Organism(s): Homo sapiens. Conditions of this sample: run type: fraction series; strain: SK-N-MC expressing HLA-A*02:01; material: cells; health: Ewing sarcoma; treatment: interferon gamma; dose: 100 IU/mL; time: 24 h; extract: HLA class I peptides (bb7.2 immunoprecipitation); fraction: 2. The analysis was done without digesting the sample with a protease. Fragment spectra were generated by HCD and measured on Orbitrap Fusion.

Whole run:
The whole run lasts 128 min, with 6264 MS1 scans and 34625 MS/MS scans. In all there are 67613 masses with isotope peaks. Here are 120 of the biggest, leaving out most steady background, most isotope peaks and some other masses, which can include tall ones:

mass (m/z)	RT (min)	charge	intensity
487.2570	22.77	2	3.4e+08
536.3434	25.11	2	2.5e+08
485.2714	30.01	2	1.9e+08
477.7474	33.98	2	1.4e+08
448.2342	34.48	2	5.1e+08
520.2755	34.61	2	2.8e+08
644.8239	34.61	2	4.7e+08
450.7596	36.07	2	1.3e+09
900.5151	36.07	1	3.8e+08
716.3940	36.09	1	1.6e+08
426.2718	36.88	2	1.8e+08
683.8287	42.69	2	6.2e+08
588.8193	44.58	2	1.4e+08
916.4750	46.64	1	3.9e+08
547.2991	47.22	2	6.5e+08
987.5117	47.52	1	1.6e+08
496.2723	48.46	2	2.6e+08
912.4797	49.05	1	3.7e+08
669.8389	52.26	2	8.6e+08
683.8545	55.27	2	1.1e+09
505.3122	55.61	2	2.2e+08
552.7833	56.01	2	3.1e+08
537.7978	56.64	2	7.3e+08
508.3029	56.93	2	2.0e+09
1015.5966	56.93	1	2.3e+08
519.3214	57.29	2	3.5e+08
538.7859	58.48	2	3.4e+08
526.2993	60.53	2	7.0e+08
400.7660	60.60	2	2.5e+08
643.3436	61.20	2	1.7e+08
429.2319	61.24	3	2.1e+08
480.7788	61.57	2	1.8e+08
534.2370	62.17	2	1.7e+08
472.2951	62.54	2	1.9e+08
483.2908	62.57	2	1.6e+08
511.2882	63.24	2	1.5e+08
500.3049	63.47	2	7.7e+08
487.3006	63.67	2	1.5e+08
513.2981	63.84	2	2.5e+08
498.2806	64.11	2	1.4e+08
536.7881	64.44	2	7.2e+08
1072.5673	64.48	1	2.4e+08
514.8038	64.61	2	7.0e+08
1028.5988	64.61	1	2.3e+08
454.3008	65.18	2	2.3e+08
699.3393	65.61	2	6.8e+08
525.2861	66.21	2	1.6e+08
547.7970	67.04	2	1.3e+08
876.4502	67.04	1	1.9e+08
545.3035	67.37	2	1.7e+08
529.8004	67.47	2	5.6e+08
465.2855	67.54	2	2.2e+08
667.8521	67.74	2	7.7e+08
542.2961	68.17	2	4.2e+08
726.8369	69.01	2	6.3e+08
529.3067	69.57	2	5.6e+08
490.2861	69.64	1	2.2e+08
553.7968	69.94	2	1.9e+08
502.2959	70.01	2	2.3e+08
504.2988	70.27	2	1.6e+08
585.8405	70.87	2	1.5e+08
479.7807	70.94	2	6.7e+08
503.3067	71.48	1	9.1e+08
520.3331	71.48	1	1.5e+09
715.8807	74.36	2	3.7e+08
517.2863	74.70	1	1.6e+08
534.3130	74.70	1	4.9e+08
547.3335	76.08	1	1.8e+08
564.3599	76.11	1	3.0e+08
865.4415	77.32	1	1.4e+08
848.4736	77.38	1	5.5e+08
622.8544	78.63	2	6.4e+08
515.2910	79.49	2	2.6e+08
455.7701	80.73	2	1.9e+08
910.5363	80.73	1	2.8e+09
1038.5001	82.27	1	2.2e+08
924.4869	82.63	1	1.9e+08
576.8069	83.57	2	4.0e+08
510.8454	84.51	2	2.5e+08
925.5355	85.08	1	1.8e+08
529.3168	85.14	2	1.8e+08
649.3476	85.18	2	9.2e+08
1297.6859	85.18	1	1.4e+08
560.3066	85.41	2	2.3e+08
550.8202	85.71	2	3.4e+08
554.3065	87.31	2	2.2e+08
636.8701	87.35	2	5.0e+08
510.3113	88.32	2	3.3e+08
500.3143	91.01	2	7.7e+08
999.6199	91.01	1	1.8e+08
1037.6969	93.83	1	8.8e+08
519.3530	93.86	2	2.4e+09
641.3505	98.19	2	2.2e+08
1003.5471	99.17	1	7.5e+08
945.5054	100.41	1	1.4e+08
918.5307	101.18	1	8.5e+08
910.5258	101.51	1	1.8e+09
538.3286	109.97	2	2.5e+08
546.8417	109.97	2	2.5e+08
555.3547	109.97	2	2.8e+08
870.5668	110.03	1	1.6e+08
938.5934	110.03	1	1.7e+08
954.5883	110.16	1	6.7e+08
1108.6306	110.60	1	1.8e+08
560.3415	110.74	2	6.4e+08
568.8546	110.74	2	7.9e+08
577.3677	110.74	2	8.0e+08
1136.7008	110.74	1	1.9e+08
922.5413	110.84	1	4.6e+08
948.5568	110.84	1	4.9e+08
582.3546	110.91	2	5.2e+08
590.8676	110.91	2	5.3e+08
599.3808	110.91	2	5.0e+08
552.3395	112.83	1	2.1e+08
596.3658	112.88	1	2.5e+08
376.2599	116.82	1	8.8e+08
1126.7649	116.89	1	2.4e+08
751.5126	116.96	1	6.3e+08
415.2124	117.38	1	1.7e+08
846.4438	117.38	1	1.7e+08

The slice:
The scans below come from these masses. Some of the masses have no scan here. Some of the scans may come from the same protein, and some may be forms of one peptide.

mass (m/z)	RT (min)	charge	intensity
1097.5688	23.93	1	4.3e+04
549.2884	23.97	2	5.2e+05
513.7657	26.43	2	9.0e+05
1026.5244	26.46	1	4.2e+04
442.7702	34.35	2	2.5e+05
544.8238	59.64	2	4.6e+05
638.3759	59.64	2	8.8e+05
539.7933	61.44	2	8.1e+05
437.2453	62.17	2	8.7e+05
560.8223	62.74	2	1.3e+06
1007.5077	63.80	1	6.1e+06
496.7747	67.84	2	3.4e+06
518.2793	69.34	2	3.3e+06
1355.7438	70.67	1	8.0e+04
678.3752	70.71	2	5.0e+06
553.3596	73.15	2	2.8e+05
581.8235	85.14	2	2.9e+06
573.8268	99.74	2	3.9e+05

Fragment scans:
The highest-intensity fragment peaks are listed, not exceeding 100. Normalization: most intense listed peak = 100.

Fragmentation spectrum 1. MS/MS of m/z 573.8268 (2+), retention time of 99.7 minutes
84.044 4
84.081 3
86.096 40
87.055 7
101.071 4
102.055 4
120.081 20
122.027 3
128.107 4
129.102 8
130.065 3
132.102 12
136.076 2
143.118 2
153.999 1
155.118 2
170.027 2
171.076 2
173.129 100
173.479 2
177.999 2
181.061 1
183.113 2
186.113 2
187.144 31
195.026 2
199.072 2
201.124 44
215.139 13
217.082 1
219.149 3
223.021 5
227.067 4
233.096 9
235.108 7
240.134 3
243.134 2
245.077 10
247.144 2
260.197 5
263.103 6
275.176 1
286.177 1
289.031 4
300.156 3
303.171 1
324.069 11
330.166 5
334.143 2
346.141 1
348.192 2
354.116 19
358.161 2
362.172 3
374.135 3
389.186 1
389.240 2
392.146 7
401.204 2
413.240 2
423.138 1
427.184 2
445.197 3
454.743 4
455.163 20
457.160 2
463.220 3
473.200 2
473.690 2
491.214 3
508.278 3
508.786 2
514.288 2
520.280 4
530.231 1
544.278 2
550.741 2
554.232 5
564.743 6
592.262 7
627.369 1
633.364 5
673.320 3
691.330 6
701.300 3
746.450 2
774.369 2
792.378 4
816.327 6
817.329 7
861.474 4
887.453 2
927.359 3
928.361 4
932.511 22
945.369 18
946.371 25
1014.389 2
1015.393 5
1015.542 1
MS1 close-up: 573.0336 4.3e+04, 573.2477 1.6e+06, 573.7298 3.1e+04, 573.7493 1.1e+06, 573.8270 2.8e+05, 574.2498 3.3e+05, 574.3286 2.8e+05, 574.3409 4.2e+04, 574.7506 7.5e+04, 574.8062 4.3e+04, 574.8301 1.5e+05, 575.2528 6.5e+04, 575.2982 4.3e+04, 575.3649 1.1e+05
Annotation: 132.10 is y1, 260.20 is y2, 389.24 is y3, 520.28 is y4, 633.36 is y5, 746.45 is y6, 861.47 is y7, 932.51 is y8, 215.14 is b2, 286.18 is b3, 401.20 is b4, 514.29 is b5, 627.37 is b6, 887.45 is b8, 1015.54 is b9, 508.28 is b9^2, 187.14 is a2, 300.16 is int LAD, 389.19 is int MEK, 413.24 is int LADI, 84.04 is imm. E-H2O, 84.08 is imm. K-NH3, 86.10 is imm. L/I, 102.06 is imm. E
Call: TLADIIMEKL, probability 99%

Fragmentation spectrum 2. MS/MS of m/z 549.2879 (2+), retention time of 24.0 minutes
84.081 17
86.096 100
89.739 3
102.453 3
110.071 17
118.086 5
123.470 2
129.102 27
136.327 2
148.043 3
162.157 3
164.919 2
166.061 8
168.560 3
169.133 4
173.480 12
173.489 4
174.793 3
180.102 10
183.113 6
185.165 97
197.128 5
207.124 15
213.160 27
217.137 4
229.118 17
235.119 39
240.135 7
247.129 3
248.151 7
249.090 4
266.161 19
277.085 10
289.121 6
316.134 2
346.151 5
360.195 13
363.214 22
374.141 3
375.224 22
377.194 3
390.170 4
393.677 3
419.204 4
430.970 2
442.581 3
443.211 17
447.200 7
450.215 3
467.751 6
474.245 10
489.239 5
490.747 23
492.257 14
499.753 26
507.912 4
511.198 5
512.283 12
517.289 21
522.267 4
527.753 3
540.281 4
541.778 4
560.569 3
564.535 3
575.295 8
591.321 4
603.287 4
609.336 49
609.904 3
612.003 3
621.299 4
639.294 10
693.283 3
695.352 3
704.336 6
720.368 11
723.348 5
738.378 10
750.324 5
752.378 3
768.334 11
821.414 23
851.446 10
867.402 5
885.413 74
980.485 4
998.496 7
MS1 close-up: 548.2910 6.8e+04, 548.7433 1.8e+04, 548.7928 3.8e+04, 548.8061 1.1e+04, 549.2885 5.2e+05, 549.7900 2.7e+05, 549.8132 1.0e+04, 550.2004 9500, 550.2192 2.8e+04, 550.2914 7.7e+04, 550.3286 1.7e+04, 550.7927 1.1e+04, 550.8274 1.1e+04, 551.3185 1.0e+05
Annotation: 118.09 is y1, 247.13 is y2, 375.22 is y3, 512.28 is y4, 609.34 is y5, 738.38 is y6, 885.41 is y7, 443.21 is y7^2, 998.50 is y8, 499.75 is y8^2, 213.16 is b2, 360.20 is b3, 489.24 is b4, 723.35 is b6, 851.45 is b7, 980.49 is b8, 490.75 is b8^2, 229.12 is y2-H2O, 591.32 is y5-H2O, 720.37 is y6-H2O, 821.41 is y7-CH4SO, 867.40 is y7-H2O, 467.75 is y8-CH4SO^2, 185.17 is a2, 695.35 is a6, 517.29 is precursor-CH4SO^2, 540.28 is precursor-H2O^2, 207.12 is int PH-CO, 235.12 is int PH, 249.09 is int M(ox)E-CO, 266.16 is int HK, 277.09 is int M(ox)E, 363.21 is int PHK, 374.14 is int M(ox)EP, 390.17 is int IM(ox)E, 492.26 is int EPHK, 511.20 is int M(ox)EPH, 84.08 is imm. K-NH3, 86.10 is imm. L/I, 110.07 is imm. H
Call: VIM(ox)EPHKEV, probability 99%

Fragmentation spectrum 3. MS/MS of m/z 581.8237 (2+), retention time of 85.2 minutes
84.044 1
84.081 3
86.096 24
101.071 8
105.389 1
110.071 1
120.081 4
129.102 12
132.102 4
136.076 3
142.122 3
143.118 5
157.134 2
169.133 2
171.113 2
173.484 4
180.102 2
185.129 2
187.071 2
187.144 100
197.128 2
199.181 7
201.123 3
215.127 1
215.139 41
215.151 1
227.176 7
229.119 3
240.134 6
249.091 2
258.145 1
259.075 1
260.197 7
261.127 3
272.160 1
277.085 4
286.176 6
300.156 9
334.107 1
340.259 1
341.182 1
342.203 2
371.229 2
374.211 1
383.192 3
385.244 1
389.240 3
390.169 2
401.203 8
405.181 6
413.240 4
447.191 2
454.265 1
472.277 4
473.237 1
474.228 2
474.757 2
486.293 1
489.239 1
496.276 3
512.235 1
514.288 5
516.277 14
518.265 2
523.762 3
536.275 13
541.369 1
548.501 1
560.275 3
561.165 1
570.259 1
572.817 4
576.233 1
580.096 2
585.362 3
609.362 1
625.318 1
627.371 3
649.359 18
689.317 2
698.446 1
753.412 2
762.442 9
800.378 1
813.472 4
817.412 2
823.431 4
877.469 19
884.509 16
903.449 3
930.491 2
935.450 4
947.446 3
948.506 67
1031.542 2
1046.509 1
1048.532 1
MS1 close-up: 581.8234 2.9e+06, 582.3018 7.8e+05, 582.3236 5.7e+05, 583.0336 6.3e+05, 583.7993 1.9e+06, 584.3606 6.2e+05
Against scan 1, the neutral mass is about 15.99 Da heavier. Recurring here: that scan's b2, b3, b4, b5, b6, y1, y2 and y3. Shifted by that mass, divided by the ion's charge: that scan's b8 to 903.45, b9 to 1031.54, b9^2 to 516.28, y4 to 536.28, y5 to 649.36.
Annotation: 132.10 is y1, 260.20 is y2, 389.24 is y3, 536.28 is y4, 649.36 is y5, 762.44 is y6, 877.47 is y7, 948.51 is y8, 474.76 is y8^2, 215.14 is b2, 286.18 is b3, 401.20 is b4, 514.29 is b5, 627.37 is b6, 903.45 is b8, 1031.54 is b9, 516.28 is b9^2, 371.23 is y3-H2O, 472.28 is y4-CH4SO, 518.27 is y4-H2O, 585.36 is y5-CH4SO, 698.45 is y6-CH4SO, 813.47 is y7-CH4SO, 884.51 is y8-CH4SO, 930.49 is y8-H2O, 197.13 is b2-H2O, 383.19 is b4-H2O, 496.28 is b5-H2O, 609.36 is b6-H2O, 187.14 is a2, 486.29 is a5, 572.82 is precursor-H2O^2, 157.13 is int LA-CO, 185.13 is int LA, 187.07 is int AD, 199.18 is int II-CO, 201.12 is int DI-CO, 227.18 is int II, 229.12 is int DI, 240.13 is int EK-H2O, 249.09 is int M(ox)E-CO, 258.15 is int EK, 259.08 is int M(ox)E-H2O, 261.13 is int IM(ox), 277.09 is int M(ox)E, 300.16 is int LAD, 342.20 is int DII, 374.21 is int IIM(ox), 390.17 is int IM(ox)E, 405.18 is int M(ox)EK, 413.24 is int LADI, 489.24 is int DIIM(ox), 84.04 is imm. E-H2O, 84.08 is imm. K-NH3, 86.10 is imm. L/I
Call: TLADIIM(ox)EKL, probability 99%

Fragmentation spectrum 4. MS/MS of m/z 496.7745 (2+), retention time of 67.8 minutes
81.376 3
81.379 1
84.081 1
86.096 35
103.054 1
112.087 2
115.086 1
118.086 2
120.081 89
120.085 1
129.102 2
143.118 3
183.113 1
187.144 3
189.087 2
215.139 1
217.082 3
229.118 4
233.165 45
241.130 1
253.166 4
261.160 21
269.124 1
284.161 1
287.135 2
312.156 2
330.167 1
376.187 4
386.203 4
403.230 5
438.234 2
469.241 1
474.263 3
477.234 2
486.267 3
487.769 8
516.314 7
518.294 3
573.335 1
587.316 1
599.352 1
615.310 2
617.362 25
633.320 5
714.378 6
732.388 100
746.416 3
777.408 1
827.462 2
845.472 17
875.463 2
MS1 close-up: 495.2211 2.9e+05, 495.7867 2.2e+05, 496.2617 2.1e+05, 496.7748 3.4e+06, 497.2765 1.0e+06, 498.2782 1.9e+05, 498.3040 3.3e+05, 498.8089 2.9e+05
Annotation: 118.09 is y1, 403.23 is y3, 516.31 is y4, 617.36 is y5, 732.39 is y6, 845.47 is y7, 261.16 is b2, 376.19 is b3, 477.23 is b4, 746.42 is b6, 875.46 is b7, 438.23 is b7^2, 229.12 is y2-H2O, 386.20 is y3-NH3, 599.35 is y5-H2O, 714.38 is y6-H2O, 827.46 is y7-H2O, 233.17 is a2, 487.77 is precursor-H2O^2, 187.14 is int TL-CO, 189.09 is int DT-CO, 215.14 is int TL, 217.08 is int DT, 312.16 is int LDT-H2O, 330.17 is int LDT, 486.27 is int DTLR, 86.10 is imm. L/I, 112.09 is imm. R-NH3, 120.08 is imm. F
Call: FLDTLREV, probability 99%

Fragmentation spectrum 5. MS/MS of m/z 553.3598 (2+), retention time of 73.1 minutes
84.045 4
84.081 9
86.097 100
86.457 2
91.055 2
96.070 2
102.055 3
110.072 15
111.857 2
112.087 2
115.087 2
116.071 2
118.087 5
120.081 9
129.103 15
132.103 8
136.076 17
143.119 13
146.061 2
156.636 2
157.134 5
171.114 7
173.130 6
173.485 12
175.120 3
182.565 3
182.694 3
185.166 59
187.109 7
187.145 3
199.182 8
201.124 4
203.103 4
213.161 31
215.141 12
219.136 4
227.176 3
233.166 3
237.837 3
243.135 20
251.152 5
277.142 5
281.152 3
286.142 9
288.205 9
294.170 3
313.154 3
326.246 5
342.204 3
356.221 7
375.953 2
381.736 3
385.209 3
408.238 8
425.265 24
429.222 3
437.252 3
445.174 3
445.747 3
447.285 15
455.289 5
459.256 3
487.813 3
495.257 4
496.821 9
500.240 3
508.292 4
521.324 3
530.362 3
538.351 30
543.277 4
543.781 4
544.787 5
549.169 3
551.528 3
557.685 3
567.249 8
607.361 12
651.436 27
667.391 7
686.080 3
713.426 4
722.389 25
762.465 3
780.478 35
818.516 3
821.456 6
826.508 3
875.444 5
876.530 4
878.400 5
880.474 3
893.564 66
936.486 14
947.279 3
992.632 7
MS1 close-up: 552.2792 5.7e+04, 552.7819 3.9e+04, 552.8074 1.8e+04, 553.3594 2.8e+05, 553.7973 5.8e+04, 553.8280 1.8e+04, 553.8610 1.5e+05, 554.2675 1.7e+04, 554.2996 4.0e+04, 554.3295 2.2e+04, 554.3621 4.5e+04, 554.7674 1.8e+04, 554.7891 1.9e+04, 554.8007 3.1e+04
Annotation: 132.10 is y1, 288.21 is y2, 425.27 is y3, 538.35 is y4, 651.44 is y5, 780.48 is y6, 893.56 is y7, 447.29 is y7^2, 992.63 is y8, 496.82 is y8^2, 213.16 is b2, 326.25 is b3, 455.29 is b4, 818.52 is b7, 487.81 is b8^2, 408.24 is y3-NH3, 521.32 is y4-NH3, 762.47 is y6-H2O, 381.74 is y6-H2O^2, 876.53 is y7-NH3, 185.17 is a2, 199.18 is int II-CO, 215.14 is int LE-CO, 227.18 is int II, 243.14 is int LE, 251.15 is int IH, 294.17 is int HR, 342.20 is int VLE, 356.22 is int LEI, 84.05 is imm. E-H2O, 86.10 is imm. L/I, 102.06 is imm. E, 110.07 is imm. H, 112.09 is imm. R-NH3
Call: LVLEIIHRI, probability 99%

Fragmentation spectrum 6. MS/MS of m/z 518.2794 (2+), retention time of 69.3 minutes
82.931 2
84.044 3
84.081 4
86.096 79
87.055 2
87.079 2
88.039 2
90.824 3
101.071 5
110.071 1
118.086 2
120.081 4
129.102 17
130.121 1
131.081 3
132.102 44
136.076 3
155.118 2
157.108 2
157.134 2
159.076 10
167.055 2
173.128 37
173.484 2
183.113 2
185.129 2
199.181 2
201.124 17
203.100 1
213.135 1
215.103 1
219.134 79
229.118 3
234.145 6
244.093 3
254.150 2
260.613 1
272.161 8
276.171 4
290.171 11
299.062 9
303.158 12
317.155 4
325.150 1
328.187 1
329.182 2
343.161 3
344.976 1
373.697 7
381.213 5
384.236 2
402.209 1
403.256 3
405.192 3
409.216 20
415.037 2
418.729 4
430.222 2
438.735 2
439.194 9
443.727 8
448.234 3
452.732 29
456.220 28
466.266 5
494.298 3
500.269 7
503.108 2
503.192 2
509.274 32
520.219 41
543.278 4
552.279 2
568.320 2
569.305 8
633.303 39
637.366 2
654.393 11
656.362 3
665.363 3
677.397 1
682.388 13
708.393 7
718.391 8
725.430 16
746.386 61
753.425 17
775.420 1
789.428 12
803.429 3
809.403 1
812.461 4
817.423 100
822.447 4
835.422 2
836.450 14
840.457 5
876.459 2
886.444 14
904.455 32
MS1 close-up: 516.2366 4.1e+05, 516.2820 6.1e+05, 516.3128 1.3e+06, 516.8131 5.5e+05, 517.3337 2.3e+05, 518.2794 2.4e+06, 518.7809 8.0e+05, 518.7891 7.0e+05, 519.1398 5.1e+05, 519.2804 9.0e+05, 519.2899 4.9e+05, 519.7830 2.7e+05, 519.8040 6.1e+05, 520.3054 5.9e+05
Annotation: 132.10 is y1, 219.13 is y2, 290.17 is y3, 403.26 is y4, 405.19 is b3, 520.22 is b4, 260.61 is b4^2, 633.30 is b5, 317.16 is b5^2, 746.39 is b6, 373.70 is b6^2, 817.42 is b7, 409.22 is b7^2, 904.46 is b8, 452.73 is b8^2, 201.12 is y2-H2O, 272.16 is y3-H2O, 456.22 is b4-CH4SO, 503.19 is b4-NH3, 569.31 is b5-CH4SO, 682.39 is b6-CH4SO, 753.43 is b7-CH4SO, 840.46 is b8-CH4SO, 886.44 is b8-H2O, 443.73 is b8-H2O^2, 718.39 is a6, 789.43 is a7, 876.46 is a8, 509.27 is precursor-H2O^2, 131.08 is int AS-CO, 157.13 is int LA-CO, 159.08 is int AS, 185.13 is int LA, 229.12 is int DI, 86.10 is imm. L/I, 88.04 is imm. D
Call: RTM(ox)DILASL, probability 99%

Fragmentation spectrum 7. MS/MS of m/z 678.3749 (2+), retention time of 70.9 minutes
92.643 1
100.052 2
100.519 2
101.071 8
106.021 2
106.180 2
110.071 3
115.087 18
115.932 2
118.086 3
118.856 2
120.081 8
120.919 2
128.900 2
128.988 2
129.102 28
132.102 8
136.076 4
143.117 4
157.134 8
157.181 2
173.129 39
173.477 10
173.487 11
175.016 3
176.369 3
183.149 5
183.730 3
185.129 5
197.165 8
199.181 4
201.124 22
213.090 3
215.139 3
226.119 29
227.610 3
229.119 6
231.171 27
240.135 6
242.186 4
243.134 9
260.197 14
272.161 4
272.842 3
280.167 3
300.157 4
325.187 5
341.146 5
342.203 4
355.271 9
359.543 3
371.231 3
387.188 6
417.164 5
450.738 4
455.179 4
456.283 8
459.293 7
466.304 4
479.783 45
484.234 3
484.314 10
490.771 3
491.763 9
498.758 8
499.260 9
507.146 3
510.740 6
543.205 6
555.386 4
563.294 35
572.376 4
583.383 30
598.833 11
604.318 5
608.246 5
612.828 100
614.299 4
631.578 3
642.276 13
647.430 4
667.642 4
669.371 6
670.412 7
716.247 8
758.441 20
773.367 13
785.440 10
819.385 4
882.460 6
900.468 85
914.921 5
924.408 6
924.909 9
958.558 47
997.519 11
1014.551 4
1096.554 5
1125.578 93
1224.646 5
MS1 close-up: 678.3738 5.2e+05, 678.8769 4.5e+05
Annotation: 132.10 is y1, 231.17 is y2, 456.28 is y4, 773.37 is y7, 242.19 is b2, 355.27 is b3, 484.31 is b4, 583.38 is b5, 670.41 is b6, 785.44 is b7, 900.47 is b8, 450.74 is b8^2, 997.52 is b9, 499.26 is b9^2, 1125.58 is b10, 563.29 is b10^2, 1224.65 is b11, 612.83 is b11^2, 342.20 is y3-NH3, 1096.55 is y10-H2O, 466.30 is b4-H2O, 882.46 is b8-H2O, 604.32 is b11-NH3^2, 555.39 is a5, 669.37 is precursor-H2O^2, 201.12 is int EV-CO, 215.14 is int LE-CO, 226.12 is int PQ, 229.12 is int EV, 243.13 is int LE, 325.19 is int PQV, 341.15 is int DPQ, 417.16 is int VSDD, 101.07 is imm. Q
Call: KLLEVSDDPQVL, probability 99%

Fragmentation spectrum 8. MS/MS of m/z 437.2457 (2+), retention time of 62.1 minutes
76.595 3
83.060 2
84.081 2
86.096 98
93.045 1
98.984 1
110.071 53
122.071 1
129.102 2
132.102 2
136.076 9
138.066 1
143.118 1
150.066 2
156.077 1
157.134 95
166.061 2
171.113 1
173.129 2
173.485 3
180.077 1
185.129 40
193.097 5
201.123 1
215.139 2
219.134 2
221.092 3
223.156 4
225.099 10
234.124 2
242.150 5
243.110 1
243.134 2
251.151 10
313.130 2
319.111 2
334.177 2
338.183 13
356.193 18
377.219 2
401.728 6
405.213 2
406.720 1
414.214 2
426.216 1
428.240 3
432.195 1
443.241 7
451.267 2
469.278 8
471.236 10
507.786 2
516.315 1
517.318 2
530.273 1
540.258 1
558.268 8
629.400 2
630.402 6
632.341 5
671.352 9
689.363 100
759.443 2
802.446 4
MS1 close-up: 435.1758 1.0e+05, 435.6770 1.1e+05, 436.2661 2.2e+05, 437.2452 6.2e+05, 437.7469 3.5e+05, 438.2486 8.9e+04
Annotation: 132.10 is y1, 219.13 is y2, 356.19 is y3, 469.28 is y4, 632.34 is y5, 689.36 is y6, 802.45 is y7, 401.73 is y7^2, 185.13 is b2, 242.15 is b3, 405.21 is b4, 201.12 is y2-H2O, 338.18 is y3-H2O, 451.27 is y4-H2O, 671.35 is y6-H2O, 157.13 is a2, 377.22 is a4, 428.24 is precursor-H2O^2, 143.12 is int LG-CO, 171.11 is int LG, 193.10 is int GY-CO, 221.09 is int GY, 223.16 is int LH-CO, 225.10 is int HS, 251.15 is int LH, 334.18 is int LGY, 414.21 is int YLH, 471.24 is int GYLH, 86.10 is imm. L/I, 110.07 is imm. H, 136.08 is imm. Y
Call: ALGYLHSL, probability 35%; else ALGYLHSI, probability 25%; else AIGYIHSL, probability 25%; else AIGYLHSL, probability 15%

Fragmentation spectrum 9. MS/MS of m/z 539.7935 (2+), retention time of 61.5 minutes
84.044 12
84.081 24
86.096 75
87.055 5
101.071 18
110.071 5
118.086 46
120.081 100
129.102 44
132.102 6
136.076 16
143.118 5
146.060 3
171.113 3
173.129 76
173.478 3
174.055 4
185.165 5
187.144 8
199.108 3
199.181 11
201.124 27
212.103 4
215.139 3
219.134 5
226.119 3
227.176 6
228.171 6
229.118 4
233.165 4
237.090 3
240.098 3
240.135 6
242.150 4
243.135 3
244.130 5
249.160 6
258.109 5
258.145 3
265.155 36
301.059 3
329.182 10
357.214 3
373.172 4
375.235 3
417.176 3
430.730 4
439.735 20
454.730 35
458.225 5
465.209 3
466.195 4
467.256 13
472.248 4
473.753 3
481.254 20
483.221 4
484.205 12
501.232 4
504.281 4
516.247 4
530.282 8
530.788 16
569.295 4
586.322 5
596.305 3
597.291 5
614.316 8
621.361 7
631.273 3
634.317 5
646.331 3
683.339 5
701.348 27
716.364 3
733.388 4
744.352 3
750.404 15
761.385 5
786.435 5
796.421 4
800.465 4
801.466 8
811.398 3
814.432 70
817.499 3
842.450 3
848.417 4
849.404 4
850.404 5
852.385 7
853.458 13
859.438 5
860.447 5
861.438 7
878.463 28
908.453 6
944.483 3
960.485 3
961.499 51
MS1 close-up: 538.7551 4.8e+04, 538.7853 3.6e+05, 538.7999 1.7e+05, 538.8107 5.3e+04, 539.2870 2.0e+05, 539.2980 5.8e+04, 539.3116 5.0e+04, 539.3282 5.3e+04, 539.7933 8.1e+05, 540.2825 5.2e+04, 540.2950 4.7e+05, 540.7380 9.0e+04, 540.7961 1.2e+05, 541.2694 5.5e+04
Annotation: 118.09 is y1, 265.16 is y2, 621.36 is y5, 750.40 is y6, 878.46 is y7, 439.74 is y7^2, 201.12 is b2, 329.18 is b3, 458.23 is b4, 586.32 is b5, 701.35 is b6, 814.43 is b7, 961.50 is b8, 481.25 is b8^2, 860.45 is y7-H2O, 861.44 is y7-NH3, 430.73 is y7-H2O^2, 569.30 is b5-NH3, 683.34 is b6-H2O, 796.42 is b7-H2O, 472.25 is b8-H2O^2, 173.13 is a2, 786.44 is a7, 530.79 is precursor-H2O^2, 229.12 is int DI, 240.10 is int QE-H2O, 240.14 is int EK-H2O, 242.15 is int LQ, 244.13 is int KD, 258.11 is int QE, 258.15 is int EK, 357.21 is int KDI, 373.17 is int EKD, 501.23 is int QEKD, 504.28 is int KDIF, 84.04 is imm. E-H2O, 84.08 is imm. K-NH3, 86.10 is imm. L/I, 101.07 is imm. Q, 120.08 is imm. F
Call: SLQEKDIFV, probability 99%

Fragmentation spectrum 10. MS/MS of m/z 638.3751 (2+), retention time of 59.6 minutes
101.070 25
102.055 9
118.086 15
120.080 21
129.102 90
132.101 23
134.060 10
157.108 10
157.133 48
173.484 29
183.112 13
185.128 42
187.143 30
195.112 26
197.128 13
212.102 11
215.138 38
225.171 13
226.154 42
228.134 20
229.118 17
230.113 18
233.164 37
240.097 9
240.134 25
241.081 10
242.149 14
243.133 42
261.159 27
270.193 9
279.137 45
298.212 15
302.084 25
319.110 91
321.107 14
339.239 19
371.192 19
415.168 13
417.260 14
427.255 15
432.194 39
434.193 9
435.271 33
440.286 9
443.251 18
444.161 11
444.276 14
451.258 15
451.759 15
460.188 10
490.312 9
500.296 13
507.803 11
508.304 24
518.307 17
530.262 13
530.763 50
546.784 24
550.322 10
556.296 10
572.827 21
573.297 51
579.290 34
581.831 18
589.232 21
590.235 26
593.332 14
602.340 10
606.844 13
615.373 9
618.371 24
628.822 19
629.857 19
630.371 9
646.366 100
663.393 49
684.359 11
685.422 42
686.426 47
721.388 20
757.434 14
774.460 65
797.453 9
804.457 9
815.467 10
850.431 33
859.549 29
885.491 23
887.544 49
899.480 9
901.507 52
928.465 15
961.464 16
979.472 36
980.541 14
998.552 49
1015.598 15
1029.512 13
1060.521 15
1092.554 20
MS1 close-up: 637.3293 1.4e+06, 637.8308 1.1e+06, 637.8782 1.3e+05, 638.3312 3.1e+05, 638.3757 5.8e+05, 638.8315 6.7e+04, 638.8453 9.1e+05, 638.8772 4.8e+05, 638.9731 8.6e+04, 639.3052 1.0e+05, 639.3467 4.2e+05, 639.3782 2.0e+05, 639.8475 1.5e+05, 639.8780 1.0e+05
Annotation: 132.10 is y1, 270.19 is b2, 417.26 is b3, 518.31 is b4, 646.37 is b5, 774.46 is b6, 887.54 is b7, 444.28 is b7^2, 1015.60 is b8, 508.30 is b8^2, 572.83 is b9^2, 243.13 is y2-H2O, 371.19 is y3-H2O, 500.30 is b4-H2O, 757.43 is b6-NH3, 435.27 is b7-H2O^2, 490.31 is a4, 618.37 is a5, 859.55 is a7, 629.86 is precursor-NH3^2, 101.07 is imm. Q, 102.06 is imm. E, 120.08 is imm. F
Call: RLFTQKLQEL, probability 99%
Further peaks fit a co-eluting peptide: ALLEEQKSVM(ox)L, 2+, precursor 638.85. Ions: 185.13 is b2, 279.14 is y2, 298.21 is b3, 427.26 is b4, 556.30 is b5, 593.33 is y5, 684.36 is b6, 721.39 is y6, 850.43 is y7, 899.48 is b8, 979.47 is y8, 998.55 is b9, 1092.55 is y9

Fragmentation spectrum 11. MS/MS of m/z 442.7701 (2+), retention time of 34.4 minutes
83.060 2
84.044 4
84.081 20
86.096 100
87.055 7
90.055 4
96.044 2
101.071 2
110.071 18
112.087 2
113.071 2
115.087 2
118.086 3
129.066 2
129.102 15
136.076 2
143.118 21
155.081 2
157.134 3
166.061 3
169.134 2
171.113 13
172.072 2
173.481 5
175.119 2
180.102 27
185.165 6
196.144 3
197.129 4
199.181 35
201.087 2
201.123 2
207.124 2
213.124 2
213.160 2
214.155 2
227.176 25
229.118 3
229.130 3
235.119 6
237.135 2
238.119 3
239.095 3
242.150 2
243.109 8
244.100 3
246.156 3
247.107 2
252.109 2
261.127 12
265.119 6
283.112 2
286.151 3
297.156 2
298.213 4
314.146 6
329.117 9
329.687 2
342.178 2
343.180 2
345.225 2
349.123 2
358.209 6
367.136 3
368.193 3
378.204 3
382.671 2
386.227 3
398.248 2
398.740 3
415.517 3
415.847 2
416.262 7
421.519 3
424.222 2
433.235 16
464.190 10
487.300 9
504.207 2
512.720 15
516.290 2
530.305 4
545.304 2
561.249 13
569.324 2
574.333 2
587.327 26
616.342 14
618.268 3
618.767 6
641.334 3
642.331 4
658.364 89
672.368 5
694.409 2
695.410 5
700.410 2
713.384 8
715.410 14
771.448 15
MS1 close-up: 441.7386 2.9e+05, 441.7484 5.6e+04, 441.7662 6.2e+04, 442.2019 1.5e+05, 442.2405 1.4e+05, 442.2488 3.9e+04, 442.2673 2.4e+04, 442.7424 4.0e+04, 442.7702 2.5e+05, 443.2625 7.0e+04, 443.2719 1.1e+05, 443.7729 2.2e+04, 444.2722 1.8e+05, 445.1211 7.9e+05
Annotation: 90.06 is y1, 246.16 is y2, 345.23 is y3, 416.26 is y4, 530.31 is y5, 587.33 is y6, 658.36 is y7, 329.69 is y7^2, 771.45 is y8, 386.23 is y8^2, 227.18 is b2, 298.21 is b3, 398.25 is b8^2, 229.13 is y2-NH3, 641.33 is y7-NH3, 199.18 is a2, 101.07 is int AG-CO, 129.07 is int AG, 143.12 is int AV-CO, 171.11 is int AV, 172.07 is int GN, 242.15 is int LAG, 243.11 is int AGN, 314.15 is int AGNA, 342.18 is int GNAV, 86.10 is imm. L/I, 87.06 is imm. N, 112.09 is imm. R-NH3
Call: ILAGNAVRA, probability 99%

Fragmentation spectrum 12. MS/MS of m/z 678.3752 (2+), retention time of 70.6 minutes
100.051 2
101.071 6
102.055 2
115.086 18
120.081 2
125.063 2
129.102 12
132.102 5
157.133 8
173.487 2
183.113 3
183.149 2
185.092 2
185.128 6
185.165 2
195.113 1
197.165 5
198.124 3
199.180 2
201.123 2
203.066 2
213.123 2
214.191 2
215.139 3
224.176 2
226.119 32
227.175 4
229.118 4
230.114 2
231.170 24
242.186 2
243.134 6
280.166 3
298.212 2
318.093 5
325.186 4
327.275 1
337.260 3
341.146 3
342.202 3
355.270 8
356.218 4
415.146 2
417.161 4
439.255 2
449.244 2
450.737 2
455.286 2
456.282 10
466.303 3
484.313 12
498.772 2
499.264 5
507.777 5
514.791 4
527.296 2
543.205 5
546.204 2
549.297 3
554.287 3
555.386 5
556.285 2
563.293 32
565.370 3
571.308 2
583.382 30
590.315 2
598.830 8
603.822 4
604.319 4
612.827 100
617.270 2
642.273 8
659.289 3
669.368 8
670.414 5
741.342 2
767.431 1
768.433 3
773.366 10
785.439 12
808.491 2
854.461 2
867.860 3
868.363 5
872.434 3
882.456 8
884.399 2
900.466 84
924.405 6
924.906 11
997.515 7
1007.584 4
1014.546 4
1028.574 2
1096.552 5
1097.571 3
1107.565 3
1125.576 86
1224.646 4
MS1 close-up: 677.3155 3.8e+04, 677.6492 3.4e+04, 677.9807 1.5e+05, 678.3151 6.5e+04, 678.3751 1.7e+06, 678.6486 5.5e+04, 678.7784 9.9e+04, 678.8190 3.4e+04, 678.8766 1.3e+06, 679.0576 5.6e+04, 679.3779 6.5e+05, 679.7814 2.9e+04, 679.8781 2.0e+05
The same precursor as scan 7 and at about the same time. Shared peaks include that scan's b10, b10^2, b11, b11^2, y1, y2, y4 and y7.
Annotation: 132.10 is y1, 231.17 is y2, 456.28 is y4, 571.31 is y5, 773.37 is y7, 872.43 is y8, 242.19 is b2, 355.27 is b3, 484.31 is b4, 583.38 is b5, 670.41 is b6, 785.44 is b7, 900.47 is b8, 450.74 is b8^2, 997.52 is b9, 499.26 is b9^2, 1125.58 is b10, 563.29 is b10^2, 1224.65 is b11, 612.83 is b11^2, 342.20 is y3-NH3, 439.26 is y4-NH3, 554.29 is y5-NH3, 1096.55 is y10-H2O, 224.18 is b2-H2O, 337.26 is b3-H2O, 466.30 is b4-H2O, 565.37 is b5-H2O, 767.43 is b7-H2O, 882.46 is b8-H2O, 1107.57 is b10-H2O, 603.82 is b11-H2O^2, 604.32 is b11-NH3^2, 214.19 is a2, 327.28 is a3, 555.39 is a5, 669.37 is precursor-H2O^2, 198.12 is int PQ-CO, 199.18 is int LL-CO, 201.12 is int EV-CO, 203.07 is int SD, 215.14 is int LE-CO, 226.12 is int PQ, 227.18 is int LL, 229.12 is int EV, 243.13 is int LE, 318.09 is int SDD, 325.19 is int PQV, 341.15 is int DPQ, 356.22 is int LLE, 415.15 is int SDDP, 417.16 is int VSDD, 455.29 is int LLEV, 101.07 is imm. Q, 102.06 is imm. E
Call: KLLEVSDDPQVL, probability 99%

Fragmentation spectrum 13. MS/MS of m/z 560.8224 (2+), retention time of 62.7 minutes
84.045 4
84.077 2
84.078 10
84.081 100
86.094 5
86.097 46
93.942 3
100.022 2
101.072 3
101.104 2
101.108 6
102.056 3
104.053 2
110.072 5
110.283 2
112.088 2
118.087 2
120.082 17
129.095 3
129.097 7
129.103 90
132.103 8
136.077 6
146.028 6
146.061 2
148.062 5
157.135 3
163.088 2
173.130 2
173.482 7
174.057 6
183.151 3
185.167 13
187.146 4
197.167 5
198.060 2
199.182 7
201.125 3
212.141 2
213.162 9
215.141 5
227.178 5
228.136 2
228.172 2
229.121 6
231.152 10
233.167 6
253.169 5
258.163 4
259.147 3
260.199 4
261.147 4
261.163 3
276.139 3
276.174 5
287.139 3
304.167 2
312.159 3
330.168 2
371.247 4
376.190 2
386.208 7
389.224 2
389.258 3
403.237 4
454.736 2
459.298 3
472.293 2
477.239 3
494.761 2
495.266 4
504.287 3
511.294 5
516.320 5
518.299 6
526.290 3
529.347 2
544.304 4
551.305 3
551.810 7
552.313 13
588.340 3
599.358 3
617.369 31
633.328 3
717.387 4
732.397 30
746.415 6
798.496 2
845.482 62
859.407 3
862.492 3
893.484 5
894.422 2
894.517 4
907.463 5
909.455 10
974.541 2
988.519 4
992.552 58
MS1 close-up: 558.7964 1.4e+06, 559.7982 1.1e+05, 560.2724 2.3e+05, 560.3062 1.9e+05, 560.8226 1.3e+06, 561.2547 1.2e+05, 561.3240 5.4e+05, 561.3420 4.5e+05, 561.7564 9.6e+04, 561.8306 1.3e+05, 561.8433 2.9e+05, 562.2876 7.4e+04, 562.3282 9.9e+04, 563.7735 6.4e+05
Against scan 4, this peptide measures about 128.10 Da heavier. Recurring here: that scan's y1, y3, y4, y5, y6 and y7. Shifted by that mass: that scan's b2 to 389.26 (b3 here), b3 to 504.29 (b4 here).
Annotation: 118.09 is y1, 403.24 is y3, 516.32 is y4, 617.37 is y5, 732.40 is y6, 845.48 is y7, 992.55 is y8, 276.17 is b2, 389.26 is b3, 504.29 is b4, 229.12 is y2-H2O, 386.21 is y3-NH3, 599.36 is y5-H2O, 974.54 is y8-H2O, 258.16 is b2-H2O, 259.15 is b2-NH3, 371.25 is b3-H2O, 101.11 is a1, 552.31 is precursor-NH3^2, 312.16 is int LDT-H2O, 330.17 is int LDT, 376.19 is int FLD, 477.24 is int FLDT, 84.05 is imm. E-H2O, 84.08 is imm. K-NH3, 86.10 is imm. L/I, 102.06 is imm. E, 112.09 is imm. R-NH3, 120.08 is imm. F
Call: KFLDTLREV, probability 99%

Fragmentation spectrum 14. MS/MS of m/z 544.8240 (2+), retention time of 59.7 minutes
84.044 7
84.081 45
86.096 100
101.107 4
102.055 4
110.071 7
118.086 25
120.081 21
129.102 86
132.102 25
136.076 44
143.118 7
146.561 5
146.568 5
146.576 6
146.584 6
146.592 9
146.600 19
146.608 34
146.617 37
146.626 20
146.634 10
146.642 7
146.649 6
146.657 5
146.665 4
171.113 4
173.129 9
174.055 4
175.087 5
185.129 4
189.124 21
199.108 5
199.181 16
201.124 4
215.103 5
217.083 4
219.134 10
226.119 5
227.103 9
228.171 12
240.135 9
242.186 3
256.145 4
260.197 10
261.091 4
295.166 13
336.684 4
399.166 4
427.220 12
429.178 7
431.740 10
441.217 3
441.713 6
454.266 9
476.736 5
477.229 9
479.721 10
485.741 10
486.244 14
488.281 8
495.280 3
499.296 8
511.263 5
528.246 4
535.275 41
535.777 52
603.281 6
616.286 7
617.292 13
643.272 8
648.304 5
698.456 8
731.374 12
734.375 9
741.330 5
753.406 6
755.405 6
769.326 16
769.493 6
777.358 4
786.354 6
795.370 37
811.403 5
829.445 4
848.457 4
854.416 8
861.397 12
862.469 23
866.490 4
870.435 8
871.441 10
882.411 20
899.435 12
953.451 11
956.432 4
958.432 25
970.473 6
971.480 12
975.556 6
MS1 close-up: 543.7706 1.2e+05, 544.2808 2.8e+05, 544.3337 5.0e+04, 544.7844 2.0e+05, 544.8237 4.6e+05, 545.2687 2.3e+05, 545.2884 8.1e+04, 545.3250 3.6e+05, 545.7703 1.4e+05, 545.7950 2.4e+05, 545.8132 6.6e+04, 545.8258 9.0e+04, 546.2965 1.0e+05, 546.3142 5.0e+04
Annotation: 132.10 is y1, 260.20 is y2, 734.38 is y6, 862.47 is y7, 431.74 is y7^2, 975.56 is y8, 488.28 is y8^2, 829.45 is b7, 242.19 is y2-H2O, 199.18 is a2, 84.04 is imm. E-H2O, 84.08 is imm. K-NH3, 86.10 is imm. L/I, 101.11 is imm. K, 102.06 is imm. E
Call: ILKDVMEKL, probability 98%

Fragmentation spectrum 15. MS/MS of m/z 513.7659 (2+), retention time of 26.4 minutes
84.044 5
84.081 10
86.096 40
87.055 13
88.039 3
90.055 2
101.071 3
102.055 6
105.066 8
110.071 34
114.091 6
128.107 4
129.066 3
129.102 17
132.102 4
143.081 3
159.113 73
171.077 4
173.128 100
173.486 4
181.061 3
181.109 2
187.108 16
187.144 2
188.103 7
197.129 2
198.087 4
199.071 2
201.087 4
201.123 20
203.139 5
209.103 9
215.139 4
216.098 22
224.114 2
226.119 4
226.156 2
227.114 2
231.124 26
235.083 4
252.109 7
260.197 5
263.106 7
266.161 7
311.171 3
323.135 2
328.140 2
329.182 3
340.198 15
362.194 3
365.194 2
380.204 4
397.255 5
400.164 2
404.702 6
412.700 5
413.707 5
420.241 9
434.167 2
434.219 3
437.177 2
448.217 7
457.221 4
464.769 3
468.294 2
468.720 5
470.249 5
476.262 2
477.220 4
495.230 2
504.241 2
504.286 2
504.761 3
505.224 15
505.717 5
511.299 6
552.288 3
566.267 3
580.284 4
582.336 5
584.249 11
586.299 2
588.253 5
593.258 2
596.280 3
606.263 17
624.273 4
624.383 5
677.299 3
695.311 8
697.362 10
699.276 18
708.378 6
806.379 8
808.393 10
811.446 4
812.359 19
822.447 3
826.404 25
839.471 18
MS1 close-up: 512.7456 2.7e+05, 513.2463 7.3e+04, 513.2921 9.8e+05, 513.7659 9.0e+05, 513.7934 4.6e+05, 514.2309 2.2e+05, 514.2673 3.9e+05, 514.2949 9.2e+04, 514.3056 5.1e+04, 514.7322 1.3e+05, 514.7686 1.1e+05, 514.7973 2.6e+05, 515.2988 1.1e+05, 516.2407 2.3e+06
Annotation: 132.10 is y1, 203.14 is y2, 340.20 is y3, 468.29 is y4, 582.34 is y5, 697.36 is y6, 826.40 is y7, 413.71 is y7^2, 470.25 is y8^2, 201.12 is b2, 412.70 is b7^2, 448.22 is b8^2, 114.09 is y1-H2O, 808.39 is y7-H2O, 404.70 is y7-H2O^2, 806.38 is b7-H2O, 173.13 is a2, 504.76 is precursor-H2O^2, 380.20 is int NKH, 495.23 is int DNKH, 84.04 is imm. E-H2O, 84.08 is imm. K-NH3, 86.10 is imm. L/I, 87.06 is imm. N, 88.04 is imm. D, 102.06 is imm. E, 110.07 is imm. H
Call: SLEDNKHAL, probability 99%
Further peaks fit a co-eluting peptide: NTIDPSHPM(ox), 2+, precursor 514.23. Ions: 216.10 is b2, 263.11 is y2, 329.18 is b3, 400.16 is y3, 584.25 is y5, 699.28 is y6, 812.36 is y7

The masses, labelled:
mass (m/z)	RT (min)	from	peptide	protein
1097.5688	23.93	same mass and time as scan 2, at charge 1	VIM(ox)EPHKEV	TRRAP
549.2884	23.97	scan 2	VIM(ox)EPHKEV	TRRAP
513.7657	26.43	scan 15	SLEDNKHAL	TRRAP
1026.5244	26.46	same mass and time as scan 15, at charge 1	SLEDNKHAL	TRRAP
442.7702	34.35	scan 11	ILAGNAVRA	BYSL
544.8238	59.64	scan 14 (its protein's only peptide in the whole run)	ILKDVMEKL	CRYZL1 (rests on one peptide)
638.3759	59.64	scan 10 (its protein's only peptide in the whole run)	RLFTQKLQEL	GBP2 (rests on one peptide)
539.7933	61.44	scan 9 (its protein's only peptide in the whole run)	SLQEKDIFV	TYW1 (rests on one peptide)
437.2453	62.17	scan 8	ALGYLHSL (I or L uncertain)	SGK1 (or a close relative)
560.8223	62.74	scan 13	KFLDTLREV	TRRAP
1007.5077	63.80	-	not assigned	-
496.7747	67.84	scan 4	FLDTLREV	TRRAP
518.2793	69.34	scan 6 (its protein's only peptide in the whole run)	RTM(ox)DILASL	TUBGCP2 (rests on one peptide)
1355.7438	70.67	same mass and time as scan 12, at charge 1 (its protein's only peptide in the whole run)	KLLEVSDDPQVL	ATP6V1H (rests on one peptide)
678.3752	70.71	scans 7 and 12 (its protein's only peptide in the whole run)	KLLEVSDDPQVL	ATP6V1H (rests on one peptide)
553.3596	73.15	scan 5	LVLEIIHRI	TRRAP
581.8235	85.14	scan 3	TLADIIM(ox)EKL	BYSL
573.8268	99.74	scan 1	TLADIIMEKL	BYSL

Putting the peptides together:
- Scans 1, 3 and 11: 2 peptides of Bystin (BYSL, Q13895). These scans cover residues 23-31 and 146-155 of its 437 residues.
- Scans 2, 4, 5, 13 and 15: 5 peptides of Transformation/transcription domain-associated protein (TRRAP, Q9Y4A5). These scans cover residues 92-100, 976-984, 1277-1285 and 2597-2605 of its 3859 residues.